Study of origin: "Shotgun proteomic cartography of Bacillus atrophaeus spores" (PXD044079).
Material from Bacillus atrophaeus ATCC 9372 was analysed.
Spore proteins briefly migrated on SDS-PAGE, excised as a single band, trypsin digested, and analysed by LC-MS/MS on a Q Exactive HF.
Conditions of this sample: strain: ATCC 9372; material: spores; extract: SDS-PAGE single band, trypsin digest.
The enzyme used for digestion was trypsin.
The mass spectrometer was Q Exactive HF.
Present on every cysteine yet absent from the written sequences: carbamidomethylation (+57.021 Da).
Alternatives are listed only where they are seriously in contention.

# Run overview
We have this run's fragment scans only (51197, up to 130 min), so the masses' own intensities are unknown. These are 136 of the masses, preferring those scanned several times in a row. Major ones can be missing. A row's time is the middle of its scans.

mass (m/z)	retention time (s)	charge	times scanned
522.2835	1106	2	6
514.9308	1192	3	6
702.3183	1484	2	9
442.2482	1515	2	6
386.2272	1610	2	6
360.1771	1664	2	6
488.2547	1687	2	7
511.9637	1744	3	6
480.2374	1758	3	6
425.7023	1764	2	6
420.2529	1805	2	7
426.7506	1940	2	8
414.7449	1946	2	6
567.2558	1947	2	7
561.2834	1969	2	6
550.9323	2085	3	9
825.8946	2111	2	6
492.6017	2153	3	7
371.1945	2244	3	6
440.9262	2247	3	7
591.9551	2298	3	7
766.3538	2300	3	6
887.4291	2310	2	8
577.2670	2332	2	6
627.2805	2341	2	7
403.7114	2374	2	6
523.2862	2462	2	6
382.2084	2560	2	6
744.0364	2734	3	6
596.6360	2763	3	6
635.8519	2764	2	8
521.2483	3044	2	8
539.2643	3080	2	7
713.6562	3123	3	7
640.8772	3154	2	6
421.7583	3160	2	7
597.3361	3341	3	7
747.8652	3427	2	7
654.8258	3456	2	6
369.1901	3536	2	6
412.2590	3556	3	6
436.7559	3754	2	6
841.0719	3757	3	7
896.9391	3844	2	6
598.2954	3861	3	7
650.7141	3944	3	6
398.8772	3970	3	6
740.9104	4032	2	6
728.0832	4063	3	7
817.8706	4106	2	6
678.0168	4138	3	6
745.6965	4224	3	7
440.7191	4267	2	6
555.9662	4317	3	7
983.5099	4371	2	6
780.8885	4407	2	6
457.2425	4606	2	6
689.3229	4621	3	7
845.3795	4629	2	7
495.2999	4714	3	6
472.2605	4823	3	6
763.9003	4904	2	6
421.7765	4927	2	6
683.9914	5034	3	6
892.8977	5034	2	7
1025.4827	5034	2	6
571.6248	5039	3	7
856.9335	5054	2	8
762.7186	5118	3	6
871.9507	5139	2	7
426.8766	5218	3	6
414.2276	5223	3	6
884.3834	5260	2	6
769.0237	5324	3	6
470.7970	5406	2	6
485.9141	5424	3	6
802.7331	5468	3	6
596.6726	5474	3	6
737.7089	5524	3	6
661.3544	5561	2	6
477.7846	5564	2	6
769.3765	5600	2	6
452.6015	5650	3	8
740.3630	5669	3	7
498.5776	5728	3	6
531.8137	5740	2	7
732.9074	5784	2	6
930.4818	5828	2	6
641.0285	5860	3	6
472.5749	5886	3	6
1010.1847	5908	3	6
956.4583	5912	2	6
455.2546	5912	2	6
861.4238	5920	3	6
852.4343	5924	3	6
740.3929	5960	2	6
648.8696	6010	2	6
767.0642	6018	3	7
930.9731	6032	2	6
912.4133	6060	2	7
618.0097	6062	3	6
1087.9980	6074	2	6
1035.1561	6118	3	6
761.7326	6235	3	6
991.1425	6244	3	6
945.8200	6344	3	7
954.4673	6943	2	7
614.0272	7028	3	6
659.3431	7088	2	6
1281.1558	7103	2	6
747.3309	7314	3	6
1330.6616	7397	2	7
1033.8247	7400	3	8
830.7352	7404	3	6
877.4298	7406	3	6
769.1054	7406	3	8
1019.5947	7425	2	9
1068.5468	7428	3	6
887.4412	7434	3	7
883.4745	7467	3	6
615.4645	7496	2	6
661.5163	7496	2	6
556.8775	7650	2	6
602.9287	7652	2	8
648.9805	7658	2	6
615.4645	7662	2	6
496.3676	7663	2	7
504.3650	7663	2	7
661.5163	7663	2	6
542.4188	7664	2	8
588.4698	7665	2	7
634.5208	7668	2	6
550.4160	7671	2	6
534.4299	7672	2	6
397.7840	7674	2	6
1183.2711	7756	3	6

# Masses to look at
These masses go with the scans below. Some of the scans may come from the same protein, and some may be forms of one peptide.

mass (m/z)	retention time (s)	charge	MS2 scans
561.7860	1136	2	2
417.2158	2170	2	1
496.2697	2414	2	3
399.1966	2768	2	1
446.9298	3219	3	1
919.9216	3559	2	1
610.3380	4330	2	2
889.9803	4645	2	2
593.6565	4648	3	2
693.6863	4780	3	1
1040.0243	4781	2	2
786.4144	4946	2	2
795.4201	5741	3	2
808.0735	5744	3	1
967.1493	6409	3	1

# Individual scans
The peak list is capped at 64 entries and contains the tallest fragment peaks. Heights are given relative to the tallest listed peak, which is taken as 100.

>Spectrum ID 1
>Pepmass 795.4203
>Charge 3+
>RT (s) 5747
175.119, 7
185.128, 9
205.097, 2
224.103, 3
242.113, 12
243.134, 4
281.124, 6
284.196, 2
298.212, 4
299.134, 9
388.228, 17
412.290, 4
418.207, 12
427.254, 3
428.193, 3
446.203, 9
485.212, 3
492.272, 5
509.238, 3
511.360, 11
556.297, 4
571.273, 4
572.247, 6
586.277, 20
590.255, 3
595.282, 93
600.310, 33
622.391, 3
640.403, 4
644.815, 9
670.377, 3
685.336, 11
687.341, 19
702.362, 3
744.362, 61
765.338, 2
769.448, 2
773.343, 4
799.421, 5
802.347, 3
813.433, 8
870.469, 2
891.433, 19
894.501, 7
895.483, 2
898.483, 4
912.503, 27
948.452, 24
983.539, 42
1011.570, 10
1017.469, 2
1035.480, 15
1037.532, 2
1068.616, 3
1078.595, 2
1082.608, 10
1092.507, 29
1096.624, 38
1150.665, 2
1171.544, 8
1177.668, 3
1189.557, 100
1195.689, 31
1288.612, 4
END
Fragment assignments:
- 175.119: y1
- 388.228: y3
- 600.310: y5
- 687.341: y6
- 744.362: y7
- 891.433: y8
- 948.452: y9
- 1035.480: y10
- 1092.507: y11
- 1189.557: y12
- 595.282: y12^2
- 644.815: y13^2
- 185.128: b2
- 298.212: b3
- 427.254: b4
- 556.297: b5
- 685.336: b6
- 813.433: b7
- 912.503: b8
- 983.539: b9
- 492.272: b9^2
- 1096.624: b10
- 1195.689: b11
- 1017.469: y10-H2O
- 509.238: y10-H2O^2
- 1171.544: y12-H2O
- 586.277: y12-H2O^2
- 895.483: b8-NH3
- 205.097: int GF
- 224.103: int PGS-H2O
- 242.113: int PGS
- 243.134: int LE
- 284.196: int VAI
- 299.134: int PGSG
- 412.290: int KVAI
- 446.203: int PGSGF
Suggested sequence: ALLEEEKVAIVPGSGFGSPDNVR
Match probability: 99%
Source protein: Aminotransferase (BATR1942_09045, A0ABM5LXR9)

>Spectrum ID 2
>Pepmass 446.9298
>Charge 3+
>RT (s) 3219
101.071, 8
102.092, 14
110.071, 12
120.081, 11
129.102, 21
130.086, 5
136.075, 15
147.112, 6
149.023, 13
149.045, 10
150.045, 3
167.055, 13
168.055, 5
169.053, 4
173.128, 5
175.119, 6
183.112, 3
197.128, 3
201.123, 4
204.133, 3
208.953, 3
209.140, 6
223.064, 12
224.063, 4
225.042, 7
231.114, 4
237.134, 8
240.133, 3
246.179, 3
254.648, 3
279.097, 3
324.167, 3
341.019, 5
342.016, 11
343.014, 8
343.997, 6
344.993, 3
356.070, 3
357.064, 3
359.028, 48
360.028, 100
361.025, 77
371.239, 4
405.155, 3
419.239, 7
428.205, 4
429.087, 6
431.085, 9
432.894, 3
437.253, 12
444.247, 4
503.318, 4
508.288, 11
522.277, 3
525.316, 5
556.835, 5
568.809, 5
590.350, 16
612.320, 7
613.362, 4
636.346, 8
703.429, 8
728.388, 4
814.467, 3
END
Fragment assignments:
- 147.112: y1
- 503.318: y4
- 590.350: y5
- 703.429: y6
- 237.134: b2
- 324.167: b3
- 437.253: b4
- 508.288: b5
- 254.648: b5^2
- 636.346: b6
- 129.102: y1-H2O
- 130.086: y1-NH3
- 814.467: y7-NH3
- 419.239: b4-H2O
- 209.140: a2
- 101.071: immonium Q
- 110.071: immonium H
Suggested sequence: HVSIAQLSDKLK
Match probability: 99%
Source protein: Aminotransferase (BATR1942_09045, A0ABM5LXR9)

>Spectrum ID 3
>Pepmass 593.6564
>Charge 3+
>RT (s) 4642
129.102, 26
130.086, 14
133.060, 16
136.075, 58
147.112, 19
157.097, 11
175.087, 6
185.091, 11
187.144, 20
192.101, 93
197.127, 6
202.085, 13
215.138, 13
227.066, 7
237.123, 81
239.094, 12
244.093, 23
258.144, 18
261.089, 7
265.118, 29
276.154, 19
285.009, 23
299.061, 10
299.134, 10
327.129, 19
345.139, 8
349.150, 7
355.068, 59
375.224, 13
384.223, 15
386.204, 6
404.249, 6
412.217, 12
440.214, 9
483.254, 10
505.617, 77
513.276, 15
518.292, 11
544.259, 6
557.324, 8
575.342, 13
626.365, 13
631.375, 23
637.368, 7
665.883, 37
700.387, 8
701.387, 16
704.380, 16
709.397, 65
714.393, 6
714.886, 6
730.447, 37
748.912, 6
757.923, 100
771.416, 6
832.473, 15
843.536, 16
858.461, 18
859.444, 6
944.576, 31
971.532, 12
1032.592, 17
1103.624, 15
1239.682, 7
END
Fragment assignments:
- 147.112: y1
- 276.154: y2
- 375.224: y3
- 575.342: y5
- 704.380: y6
- 832.473: y7
- 1032.592: y9
- 1103.624: y10
- 637.368: y12^2
- 665.883: y13^2
- 709.397: y14^2
- 757.923: y15^2
- 505.617: y15^3
- 265.118: b2
- 129.102: y1-H2O
- 130.086: y1-NH3
- 258.144: y2-H2O
- 557.324: y5-H2O
- 700.387: y14-H2O^2
- 748.912: y15-H2O^2
- 237.123: a2
- 157.097: int PS-CO
- 185.091: int PS
- 299.134: int PSGG
- 412.217: int PSGGL
- 483.254: int PSGGLA
- 136.075: immonium Y
Suggested sequence: YTPSGGLASLKESIVEK
Match probability: 99%
Source protein: Aminotransferase (BATR1942_09045, A0ABM5LXR9)

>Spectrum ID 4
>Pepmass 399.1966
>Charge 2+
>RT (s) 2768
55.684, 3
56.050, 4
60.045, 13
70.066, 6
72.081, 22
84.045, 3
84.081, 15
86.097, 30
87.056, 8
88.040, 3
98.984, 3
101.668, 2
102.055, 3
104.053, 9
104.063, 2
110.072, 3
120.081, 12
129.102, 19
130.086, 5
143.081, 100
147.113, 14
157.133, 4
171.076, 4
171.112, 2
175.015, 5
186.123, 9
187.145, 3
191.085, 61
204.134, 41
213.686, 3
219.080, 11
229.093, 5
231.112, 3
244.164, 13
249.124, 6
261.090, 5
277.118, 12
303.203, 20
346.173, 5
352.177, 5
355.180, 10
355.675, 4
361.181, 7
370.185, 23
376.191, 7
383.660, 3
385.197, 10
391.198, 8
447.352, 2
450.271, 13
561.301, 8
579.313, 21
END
Fragment assignments:
- 147.113: y1
- 204.134: y2
- 303.203: y3
- 450.271: y4
- 579.313: y5
- 219.080: b2
- 129.102: y1-H2O
- 130.086: y1-NH3
- 186.123: y2-H2O
- 561.301: y5-H2O
- 60.045: a1
- 191.085: a2
- 249.124: int EF-CO
- 261.090: int ME
- 277.118: int EF
- 72.081: immonium V
- 84.045: immonium E-H2O
- 84.081: immonium K-NH3
- 102.055: immonium E
- 104.053: immonium M
- 120.081: immonium F
Suggested sequence: SMEFVGK
Match probability: 99%
Source protein: Glycerol uptake operon antiterminator regulatory protein (BATR1942_02235, A0ABM5LUI1)

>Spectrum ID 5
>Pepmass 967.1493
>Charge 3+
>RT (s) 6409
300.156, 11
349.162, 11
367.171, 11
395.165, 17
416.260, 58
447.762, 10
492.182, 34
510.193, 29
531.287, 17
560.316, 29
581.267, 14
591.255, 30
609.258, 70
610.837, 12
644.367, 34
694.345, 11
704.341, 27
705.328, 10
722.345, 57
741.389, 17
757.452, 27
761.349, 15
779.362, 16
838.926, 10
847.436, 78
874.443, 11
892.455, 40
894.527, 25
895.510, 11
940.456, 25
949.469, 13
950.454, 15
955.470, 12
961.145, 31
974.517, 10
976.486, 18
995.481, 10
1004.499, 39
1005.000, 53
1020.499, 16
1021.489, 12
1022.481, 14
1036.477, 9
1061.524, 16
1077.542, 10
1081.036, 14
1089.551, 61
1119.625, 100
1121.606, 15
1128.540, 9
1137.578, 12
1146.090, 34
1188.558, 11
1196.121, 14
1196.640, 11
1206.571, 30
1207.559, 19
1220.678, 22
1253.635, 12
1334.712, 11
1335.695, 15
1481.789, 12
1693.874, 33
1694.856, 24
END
Fragment assignments:
- 416.260: y4
- 531.287: y5
- 644.367: y6
- 757.452: y7
- 894.527: y8
- 447.762: y8^2
- 1119.625: y10
- 560.316: y10^2
- 1220.678: y11
- 610.837: y11^2
- 1334.712: y12
- 1481.789: y13
- 741.389: y13^2
- 1693.874: y15
- 847.436: y15^2
- 940.456: y17^2
- 1004.499: y19^2
- 1089.551: y21^2
- 1146.090: y22^2
- 395.165: b4
- 510.193: b5
- 609.258: b6
- 722.345: b7
- 779.362: b8
- 892.455: b9
- 949.469: b10
- 1020.499: b11
- 1077.542: b12
- 1206.571: b13
- 1128.540: b22^2
- 838.926: y15-NH3^2
- 995.481: y19-H2O^2
- 1081.036: y21-NH3^2
- 1137.578: y22-NH3^2
- 492.182: b5-H2O
- 591.255: b6-H2O
- 704.341: b7-H2O
- 761.349: b8-H2O
- 874.443: b9-H2O
- 1188.558: b13-H2O
- 367.171: a4
- 581.267: a6
- 694.345: a7
- 961.145: prec-H2O^3
- 300.156: int IDA
- 1005.000: y19^2+i
Suggested sequence: EAGHDVIGLGAGEPDFNTPQHIIDAAVR
Match probability: 99%
Source protein: Aminotransferase (BATR1942_09045, A0ABM5LXR9)

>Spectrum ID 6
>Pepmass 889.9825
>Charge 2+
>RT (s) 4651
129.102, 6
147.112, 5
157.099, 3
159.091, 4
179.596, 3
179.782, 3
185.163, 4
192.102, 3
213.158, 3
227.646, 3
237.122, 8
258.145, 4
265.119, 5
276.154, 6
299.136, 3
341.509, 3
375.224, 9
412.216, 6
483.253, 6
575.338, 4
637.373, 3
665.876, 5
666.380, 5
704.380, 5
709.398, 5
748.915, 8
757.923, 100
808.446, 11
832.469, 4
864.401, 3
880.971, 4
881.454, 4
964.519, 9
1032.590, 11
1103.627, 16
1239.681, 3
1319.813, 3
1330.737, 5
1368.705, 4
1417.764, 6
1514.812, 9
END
The same neutral mass as scan 3, at another charge and at about the same time. The peaks in common include scan 3's y6, y7, y9, y10, y12^2, y13^2, y14^2 and y15^2.
Fragment assignments:
- 147.112: y1
- 276.154: y2
- 375.224: y3
- 575.338: y5
- 704.380: y6
- 832.469: y7
- 1032.590: y9
- 1103.627: y10
- 637.373: y12^2
- 1330.737: y13
- 665.876: y13^2
- 709.398: y14^2
- 757.923: y15^2
- 808.446: y16^2
- 265.119: b2
- 129.102: y1-H2O
- 258.145: y2-H2O
- 748.915: y15-H2O^2
- 237.122: a2
- 880.971: prec-H2O^2
- 881.454: prec-NH3^2
- 185.163: int IV-CO
- 213.158: int IV
- 299.136: int PSGG
- 412.216: int PSGGL
- 483.253: int PSGGLA
- 666.380: y13^2+i
Suggested sequence: YTPSGGLASLKESIVEK
Match probability: 99%
Source protein: Aminotransferase (BATR1942_09045, A0ABM5LXR9)

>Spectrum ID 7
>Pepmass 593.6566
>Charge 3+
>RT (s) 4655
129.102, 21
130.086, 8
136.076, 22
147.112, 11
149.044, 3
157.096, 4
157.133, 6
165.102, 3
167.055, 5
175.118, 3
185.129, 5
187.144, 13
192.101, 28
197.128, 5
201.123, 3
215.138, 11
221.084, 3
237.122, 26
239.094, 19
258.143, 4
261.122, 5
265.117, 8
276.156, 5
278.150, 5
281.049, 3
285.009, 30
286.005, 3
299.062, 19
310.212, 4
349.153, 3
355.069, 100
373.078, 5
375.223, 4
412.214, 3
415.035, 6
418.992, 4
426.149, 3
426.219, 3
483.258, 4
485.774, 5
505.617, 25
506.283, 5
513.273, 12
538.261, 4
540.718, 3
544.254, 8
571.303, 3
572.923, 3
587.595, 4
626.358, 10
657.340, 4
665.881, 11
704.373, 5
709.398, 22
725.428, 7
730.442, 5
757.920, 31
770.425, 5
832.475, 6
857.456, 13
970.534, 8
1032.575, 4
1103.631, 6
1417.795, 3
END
Same precursor as scan 3 and at about the same time. Recurring here: that scan's y6, y7, y9, y10, y13^2, y14^2, y15^2 and y15^3.
Fragment assignments:
- 147.112: y1
- 276.156: y2
- 375.223: y3
- 704.373: y6
- 832.475: y7
- 1032.575: y9
- 1103.631: y10
- 665.881: y13^2
- 1417.795: y14
- 709.398: y14^2
- 757.920: y15^2
- 505.617: y15^3
- 265.117: b2
- 129.102: y1-H2O
- 130.086: y1-NH3
- 258.143: y2-H2O
- 237.122: a2
- 483.258: int PSGGLA
- 136.076: immonium Y
Suggested sequence: YTPSGGLASLKESIVEK
Match probability: 99%
Source protein: Aminotransferase (BATR1942_09045, A0ABM5LXR9)

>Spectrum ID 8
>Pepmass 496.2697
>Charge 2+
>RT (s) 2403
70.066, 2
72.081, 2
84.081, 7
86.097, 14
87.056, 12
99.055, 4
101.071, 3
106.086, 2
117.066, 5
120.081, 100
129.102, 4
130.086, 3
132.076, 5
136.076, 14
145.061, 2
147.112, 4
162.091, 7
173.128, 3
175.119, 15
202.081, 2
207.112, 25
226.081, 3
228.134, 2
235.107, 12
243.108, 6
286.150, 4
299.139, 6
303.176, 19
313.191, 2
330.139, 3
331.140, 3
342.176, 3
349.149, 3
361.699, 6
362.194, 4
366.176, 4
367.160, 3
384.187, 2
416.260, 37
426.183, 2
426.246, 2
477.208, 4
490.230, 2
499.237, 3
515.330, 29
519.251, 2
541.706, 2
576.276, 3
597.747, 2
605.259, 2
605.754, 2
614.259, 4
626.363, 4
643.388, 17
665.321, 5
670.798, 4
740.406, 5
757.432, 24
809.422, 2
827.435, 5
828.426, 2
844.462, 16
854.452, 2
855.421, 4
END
Fragment assignments: no assignments
Suggested sequence: unidentified

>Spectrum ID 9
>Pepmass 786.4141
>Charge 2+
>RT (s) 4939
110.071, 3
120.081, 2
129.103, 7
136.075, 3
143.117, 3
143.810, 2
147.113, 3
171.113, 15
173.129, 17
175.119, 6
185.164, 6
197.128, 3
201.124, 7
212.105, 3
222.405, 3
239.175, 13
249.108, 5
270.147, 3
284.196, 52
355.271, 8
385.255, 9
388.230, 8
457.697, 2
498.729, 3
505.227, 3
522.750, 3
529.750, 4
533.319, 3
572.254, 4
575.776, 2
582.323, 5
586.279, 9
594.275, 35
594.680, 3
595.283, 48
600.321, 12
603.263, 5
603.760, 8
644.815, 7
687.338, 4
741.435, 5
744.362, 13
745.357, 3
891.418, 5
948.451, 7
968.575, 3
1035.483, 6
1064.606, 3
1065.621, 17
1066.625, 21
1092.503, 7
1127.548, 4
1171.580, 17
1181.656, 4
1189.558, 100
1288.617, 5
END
Relative to scan 1, the neutral mass is about 812.43 Da lighter. The peaks in common include scan 1's y6, y7, y9, y10, y11, y12, y12^2 and y13^2. Moved by the same mass: that scan's b9 to 171.113 (b2 here), b10 to 284.196 (b3 here).
Fragment assignments:
- 175.119: y1
- 388.230: y3
- 687.338: y6
- 744.362: y7
- 948.451: y9
- 1035.483: y10
- 1092.503: y11
- 1189.558: y12
- 595.283: y12^2
- 1288.617: y13
- 644.815: y13^2
- 171.113: b2
- 284.196: b3
- 586.279: y12-H2O^2
- 143.117: a2
- 197.128: int VP
- 120.081: immonium F
Suggested sequence: VAIVPGSGFGSPDNVR
Match probability: 99%
Source protein: Aminotransferase (BATR1942_09045, A0ABM5LXR9)

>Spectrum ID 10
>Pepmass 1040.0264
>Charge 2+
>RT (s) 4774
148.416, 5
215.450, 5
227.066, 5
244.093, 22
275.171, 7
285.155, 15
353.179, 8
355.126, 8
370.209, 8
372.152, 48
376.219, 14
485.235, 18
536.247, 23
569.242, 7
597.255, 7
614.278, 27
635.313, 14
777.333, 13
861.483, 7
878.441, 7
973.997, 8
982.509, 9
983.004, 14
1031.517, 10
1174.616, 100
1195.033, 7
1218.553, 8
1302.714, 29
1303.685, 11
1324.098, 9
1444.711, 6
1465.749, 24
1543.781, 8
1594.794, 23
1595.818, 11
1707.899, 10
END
Fragment assignments:
- 275.171: y3
- 376.219: y4
- 536.247: y5
- 635.313: y6
- 861.483: y8
- 1174.616: y11
- 1302.714: y12
- 1465.749: y13
- 1594.794: y14
- 1707.899: y15
- 982.509: y17^2
- 244.093: b2
- 372.152: b3
- 485.235: b4
- 614.278: b5
- 777.333: b6
- 1218.553: b10
- 1444.711: b12
- 1543.781: b13
- 973.997: y17-NH3^2
- 227.066: b2-NH3
- 355.126: b3-NH3
- 597.255: b5-NH3
- 1031.517: prec-NH3^2
- 370.209: int QQI
- 983.004: y17^2+i
Suggested sequence: DQQIEYKPSEIIVCTGAK
Match probability: 99%
Source protein: Aminotransferase (BATR1942_09045, A0ABM5LXR9)

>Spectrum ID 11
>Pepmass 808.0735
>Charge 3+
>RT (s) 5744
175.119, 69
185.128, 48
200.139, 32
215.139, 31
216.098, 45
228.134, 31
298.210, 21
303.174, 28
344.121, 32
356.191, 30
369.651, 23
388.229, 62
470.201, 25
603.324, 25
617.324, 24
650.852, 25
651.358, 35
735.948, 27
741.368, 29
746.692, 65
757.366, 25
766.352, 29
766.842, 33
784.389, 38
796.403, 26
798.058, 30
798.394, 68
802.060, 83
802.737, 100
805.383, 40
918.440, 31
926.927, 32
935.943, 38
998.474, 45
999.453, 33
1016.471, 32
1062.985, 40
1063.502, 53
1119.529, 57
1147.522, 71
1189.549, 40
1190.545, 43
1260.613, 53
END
Fragment assignments:
- 175.119: y1
- 388.229: y3
- 1189.549: y12
- 998.474: y19^2
- 1062.985: y20^2
- 1119.529: y21^2
- 746.692: y21^3
- 784.389: y22^3
- 185.128: b2
- 298.210: b3
- 617.324: b11^2
- 802.060: prec-H2O^3
- 1190.545: y12+i
Suggested sequence: ALLEEEKVAIVPGSGFGSPDNVR with a potassium ion in place of a proton (+37.956 Da) (unlocalised)
Match probability: 40%
Source protein: Aminotransferase (BATR1942_09045, A0ABM5LXR9), if the peptide is right

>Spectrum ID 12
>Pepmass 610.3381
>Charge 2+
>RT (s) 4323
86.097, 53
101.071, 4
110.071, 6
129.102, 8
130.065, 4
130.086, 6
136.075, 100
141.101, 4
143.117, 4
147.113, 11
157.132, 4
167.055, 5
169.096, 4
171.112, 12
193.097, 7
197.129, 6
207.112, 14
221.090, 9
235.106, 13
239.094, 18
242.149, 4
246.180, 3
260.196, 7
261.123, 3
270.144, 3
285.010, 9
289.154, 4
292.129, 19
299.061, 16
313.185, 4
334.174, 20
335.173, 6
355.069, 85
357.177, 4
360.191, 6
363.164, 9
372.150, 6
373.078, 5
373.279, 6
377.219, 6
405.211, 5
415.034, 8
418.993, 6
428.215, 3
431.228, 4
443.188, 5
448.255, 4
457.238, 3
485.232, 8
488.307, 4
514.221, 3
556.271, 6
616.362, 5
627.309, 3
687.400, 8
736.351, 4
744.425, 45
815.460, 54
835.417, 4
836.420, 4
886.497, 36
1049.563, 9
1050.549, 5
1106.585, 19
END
Fragment assignments:
- 147.113: y1
- 260.196: y2
- 373.279: y3
- 488.307: y4
- 616.362: y5
- 687.400: y6
- 744.425: y7
- 815.460: y8
- 886.497: y9
- 1049.563: y10
- 1106.585: y11
- 171.112: b2
- 334.174: b3
- 405.211: b4
- 129.102: y1-H2O
- 130.086: y1-NH3
- 143.117: a2
- 193.097: int GY-CO
- 207.112: int YA-CO
- 221.090: int GY
- 235.106: int YA
- 292.129: int GYA
- 357.177: int QDI
- 363.164: int GYAA
- 372.150: int GAQD
- 428.215: int AQDI
- 86.097: immonium L/I
- 101.071: immonium Q
- 136.075: immonium Y
Suggested sequence: IGYAAGAQDIIK
Match probability: 99%
Source protein: Aminotransferase (BATR1942_09045, A0ABM5LXR9)
Likely interfering peptide: APTLVTEEMVK, charge 2, m/z 609.33; its peaks: b2 169.096, y2 246.180, b3 270.144, y3 377.219, y6 736.351, y7 835.417

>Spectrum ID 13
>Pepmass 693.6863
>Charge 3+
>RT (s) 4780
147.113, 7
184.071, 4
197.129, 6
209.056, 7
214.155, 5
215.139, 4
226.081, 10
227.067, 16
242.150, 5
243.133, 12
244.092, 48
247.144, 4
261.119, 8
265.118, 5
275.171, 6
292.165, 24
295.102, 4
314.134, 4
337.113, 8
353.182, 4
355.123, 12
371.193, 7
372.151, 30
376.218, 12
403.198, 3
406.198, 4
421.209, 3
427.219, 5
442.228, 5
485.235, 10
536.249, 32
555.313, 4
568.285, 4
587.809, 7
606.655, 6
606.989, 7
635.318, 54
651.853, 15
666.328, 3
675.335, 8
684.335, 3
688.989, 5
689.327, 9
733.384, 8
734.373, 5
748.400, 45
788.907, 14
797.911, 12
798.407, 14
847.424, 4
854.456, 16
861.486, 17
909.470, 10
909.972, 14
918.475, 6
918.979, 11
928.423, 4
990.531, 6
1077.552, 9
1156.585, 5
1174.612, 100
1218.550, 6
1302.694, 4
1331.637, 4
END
The same neutral mass as scan 10, in a different charge state and at about the same time. Recurring here: scan 10's b10, y3, y4, y5, y6, y8, y11 and y12.
Fragment assignments:
- 147.113: y1
- 275.171: y3
- 376.218: y4
- 536.249: y5
- 635.318: y6
- 748.400: y7
- 861.486: y8
- 990.531: y9
- 1077.552: y10
- 1174.612: y11
- 587.809: y11^2
- 1302.694: y12
- 651.853: y12^2
- 733.384: y13^2
- 797.911: y14^2
- 854.456: y15^2
- 918.475: y16^2
- 244.092: b2
- 372.151: b3
- 485.235: b4
- 1218.550: b10
- 1331.637: b11
- 666.328: b11^2
- 788.907: y14-H2O^2
- 909.470: y16-H2O^2
- 909.972: y16-NH3^2
- 226.081: b2-H2O
- 227.067: b2-NH3
- 355.123: b3-NH3
- 214.155: int QI-CO
- 215.139: int IE-CO
- 242.150: int QI
- 243.133: int IE
- 292.165: int YK
- 314.134: int PSE
- 353.182: int QIE-H2O
- 371.193: int QIE
- 403.198: int EYK-H2O
- 406.198: int IEY
- 421.209: int EYK
- 427.219: int PSEI
- 442.228: int KPSE
- 798.407: y14^2+i
- 918.979: y16^2+i
Suggested sequence: DQQIEYKPSEIIVCTGAK
Match probability: 99%
Source protein: Aminotransferase (BATR1942_09045, A0ABM5LXR9)

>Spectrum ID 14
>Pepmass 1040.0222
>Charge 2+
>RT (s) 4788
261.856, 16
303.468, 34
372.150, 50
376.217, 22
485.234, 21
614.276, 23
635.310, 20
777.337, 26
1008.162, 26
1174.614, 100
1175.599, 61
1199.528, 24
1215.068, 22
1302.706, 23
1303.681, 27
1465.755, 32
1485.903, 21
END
Same neutral mass as scan 13, in a different charge state and at about the same time. Recurring here: that scan's b3, b4, y4, y6, y11 and y12.
Fragment assignments:
- 376.217: y4
- 635.310: y6
- 1174.614: y11
- 1302.706: y12
- 1465.755: y13
- 372.150: b3
- 485.234: b4
- 614.276: b5
- 777.337: b6
Suggested sequence: DQQIEYKPSEIIVCTGAK
Match probability: 90%
Source protein: Aminotransferase (BATR1942_09045, A0ABM5LXR9)

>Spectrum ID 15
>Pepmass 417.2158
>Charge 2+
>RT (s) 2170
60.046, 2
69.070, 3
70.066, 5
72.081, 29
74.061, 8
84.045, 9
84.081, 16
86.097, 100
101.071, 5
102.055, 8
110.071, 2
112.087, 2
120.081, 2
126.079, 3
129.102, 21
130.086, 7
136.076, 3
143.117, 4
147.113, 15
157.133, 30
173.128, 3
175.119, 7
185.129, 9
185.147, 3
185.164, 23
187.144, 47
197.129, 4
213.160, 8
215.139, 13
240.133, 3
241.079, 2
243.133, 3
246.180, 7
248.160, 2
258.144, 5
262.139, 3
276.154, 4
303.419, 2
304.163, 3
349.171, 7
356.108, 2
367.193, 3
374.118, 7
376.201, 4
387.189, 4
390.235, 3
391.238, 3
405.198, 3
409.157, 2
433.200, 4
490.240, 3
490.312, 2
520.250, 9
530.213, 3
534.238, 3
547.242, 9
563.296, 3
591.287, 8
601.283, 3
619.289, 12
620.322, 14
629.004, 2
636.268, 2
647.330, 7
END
Fragment assignments:
- 147.113: y1
- 246.180: y2
- 619.289: y5
- 215.139: b2
- 129.102: y1-H2O
- 130.086: y1-NH3
- 601.283: y5-H2O
- 197.129: b2-H2O
- 74.061: a1
- 187.144: a2
- 243.133: int LE
- 356.108: int EDE-H2O
- 374.118: int EDE
- 72.081: immonium V
- 84.045: immonium E-H2O
- 84.081: immonium K-NH3
- 86.097: immonium L/I
- 102.055: immonium E
Suggested sequence: TLEDEVK
Match probability: 90%
Source protein: Transcription factor FapR (fapR, A0ABM5LW94)

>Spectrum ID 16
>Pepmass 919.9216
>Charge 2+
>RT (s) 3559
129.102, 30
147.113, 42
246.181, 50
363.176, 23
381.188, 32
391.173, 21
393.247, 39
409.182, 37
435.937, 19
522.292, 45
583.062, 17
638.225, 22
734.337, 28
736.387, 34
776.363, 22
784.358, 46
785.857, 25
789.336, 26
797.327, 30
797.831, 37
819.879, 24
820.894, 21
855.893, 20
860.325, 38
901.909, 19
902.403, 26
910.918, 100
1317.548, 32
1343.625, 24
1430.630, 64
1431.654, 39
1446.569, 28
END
Fragment assignments:
- 147.113: y1
- 246.181: y2
- 393.247: y3
- 522.292: y4
- 736.387: y6
- 1343.625: y11
- 784.358: y13^2
- 819.879: y14^2
- 409.182: b4
- 860.325: b8
- 1317.548: b12
- 1446.569: b13
- 797.327: b14^2
- 129.102: y1-H2O
- 391.173: b4-H2O
- 638.225: b6-H2O
- 381.188: a4
- 910.918: prec-H2O^2
- 797.831: b14^2+i
Suggested sequence: EAAHSCGFKDVDEFVK
Match probability: 99%
Source protein: Aminotransferase (BATR1942_09045, A0ABM5LXR9)

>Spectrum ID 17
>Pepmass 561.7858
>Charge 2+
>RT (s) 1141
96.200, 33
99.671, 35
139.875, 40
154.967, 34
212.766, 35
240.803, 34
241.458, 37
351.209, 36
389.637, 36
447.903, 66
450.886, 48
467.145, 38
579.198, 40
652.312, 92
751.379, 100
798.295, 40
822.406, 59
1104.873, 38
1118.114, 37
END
Fragment assignments:
- 652.312: y6
- 751.379: y7
- 822.406: y8
Suggested sequence: AGATAVTTSDTK
Match probability: 90%
Source protein: Glycerol uptake operon antiterminator regulatory protein (BATR1942_02235, A0ABM5LUI1)

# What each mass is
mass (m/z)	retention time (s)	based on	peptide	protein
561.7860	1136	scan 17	AGATAVTTSDTK	Glycerol uptake operon antiterminator regulatory protein (A0ABM5LUI1)
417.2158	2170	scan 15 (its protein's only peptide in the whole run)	TLEDEVK	fapR (rests on one peptide)
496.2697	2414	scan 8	unknown	-
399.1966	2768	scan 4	SMEFVGK	Glycerol uptake operon antiterminator regulatory protein (A0ABM5LUI1)
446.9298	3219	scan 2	HVSIAQLSDKLK	Aminotransferase (A0ABM5LXR9)
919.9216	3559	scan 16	EAAHSCGFKDVDEFVK	Aminotransferase (A0ABM5LXR9)
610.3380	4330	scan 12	IGYAAGAQDIIK	Aminotransferase (A0ABM5LXR9)
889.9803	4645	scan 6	YTPSGGLASLKESIVEK	Aminotransferase (A0ABM5LXR9)
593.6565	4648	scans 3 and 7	YTPSGGLASLKESIVEK	Aminotransferase (A0ABM5LXR9)
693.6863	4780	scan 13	DQQIEYKPSEIIVCTGAK	Aminotransferase (A0ABM5LXR9)
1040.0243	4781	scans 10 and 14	DQQIEYKPSEIIVCTGAK	Aminotransferase (A0ABM5LXR9)
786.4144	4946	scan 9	VAIVPGSGFGSPDNVR	Aminotransferase (A0ABM5LXR9)
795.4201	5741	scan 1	ALLEEEKVAIVPGSGFGSPDNVR	Aminotransferase (A0ABM5LXR9)
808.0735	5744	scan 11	ALLEEEKVAIVPGSGFGSPDNVR plus a potassium ion in place of a proton (+37.956 Da), site not determined (only a guess)	Aminotransferase (A0ABM5LXR9), if the peptide is right
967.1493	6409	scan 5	EAGHDVIGLGAGEPDFNTPQHIIDAAVR	Aminotransferase (A0ABM5LXR9)

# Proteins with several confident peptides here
- Scans 1, 2, 3, 5, 6, 7, 9, 10, 12, 13, 14 and 16: 8 peptides of Aminotransferase (BATR1942_09045, A0ABM5LXR9). These scans cover residues 27-54, 63-79, 83-100, 215-226, 246-257 and 330-368 of its 393 residues. Scan 11 may belong here too.
- Scans 4 and 17: 2 peptides of Glycerol uptake operon antiterminator regulatory protein (BATR1942_02235, A0ABM5LUI1). These scans cover residues 115-121 and 167-178 of its 191 residues.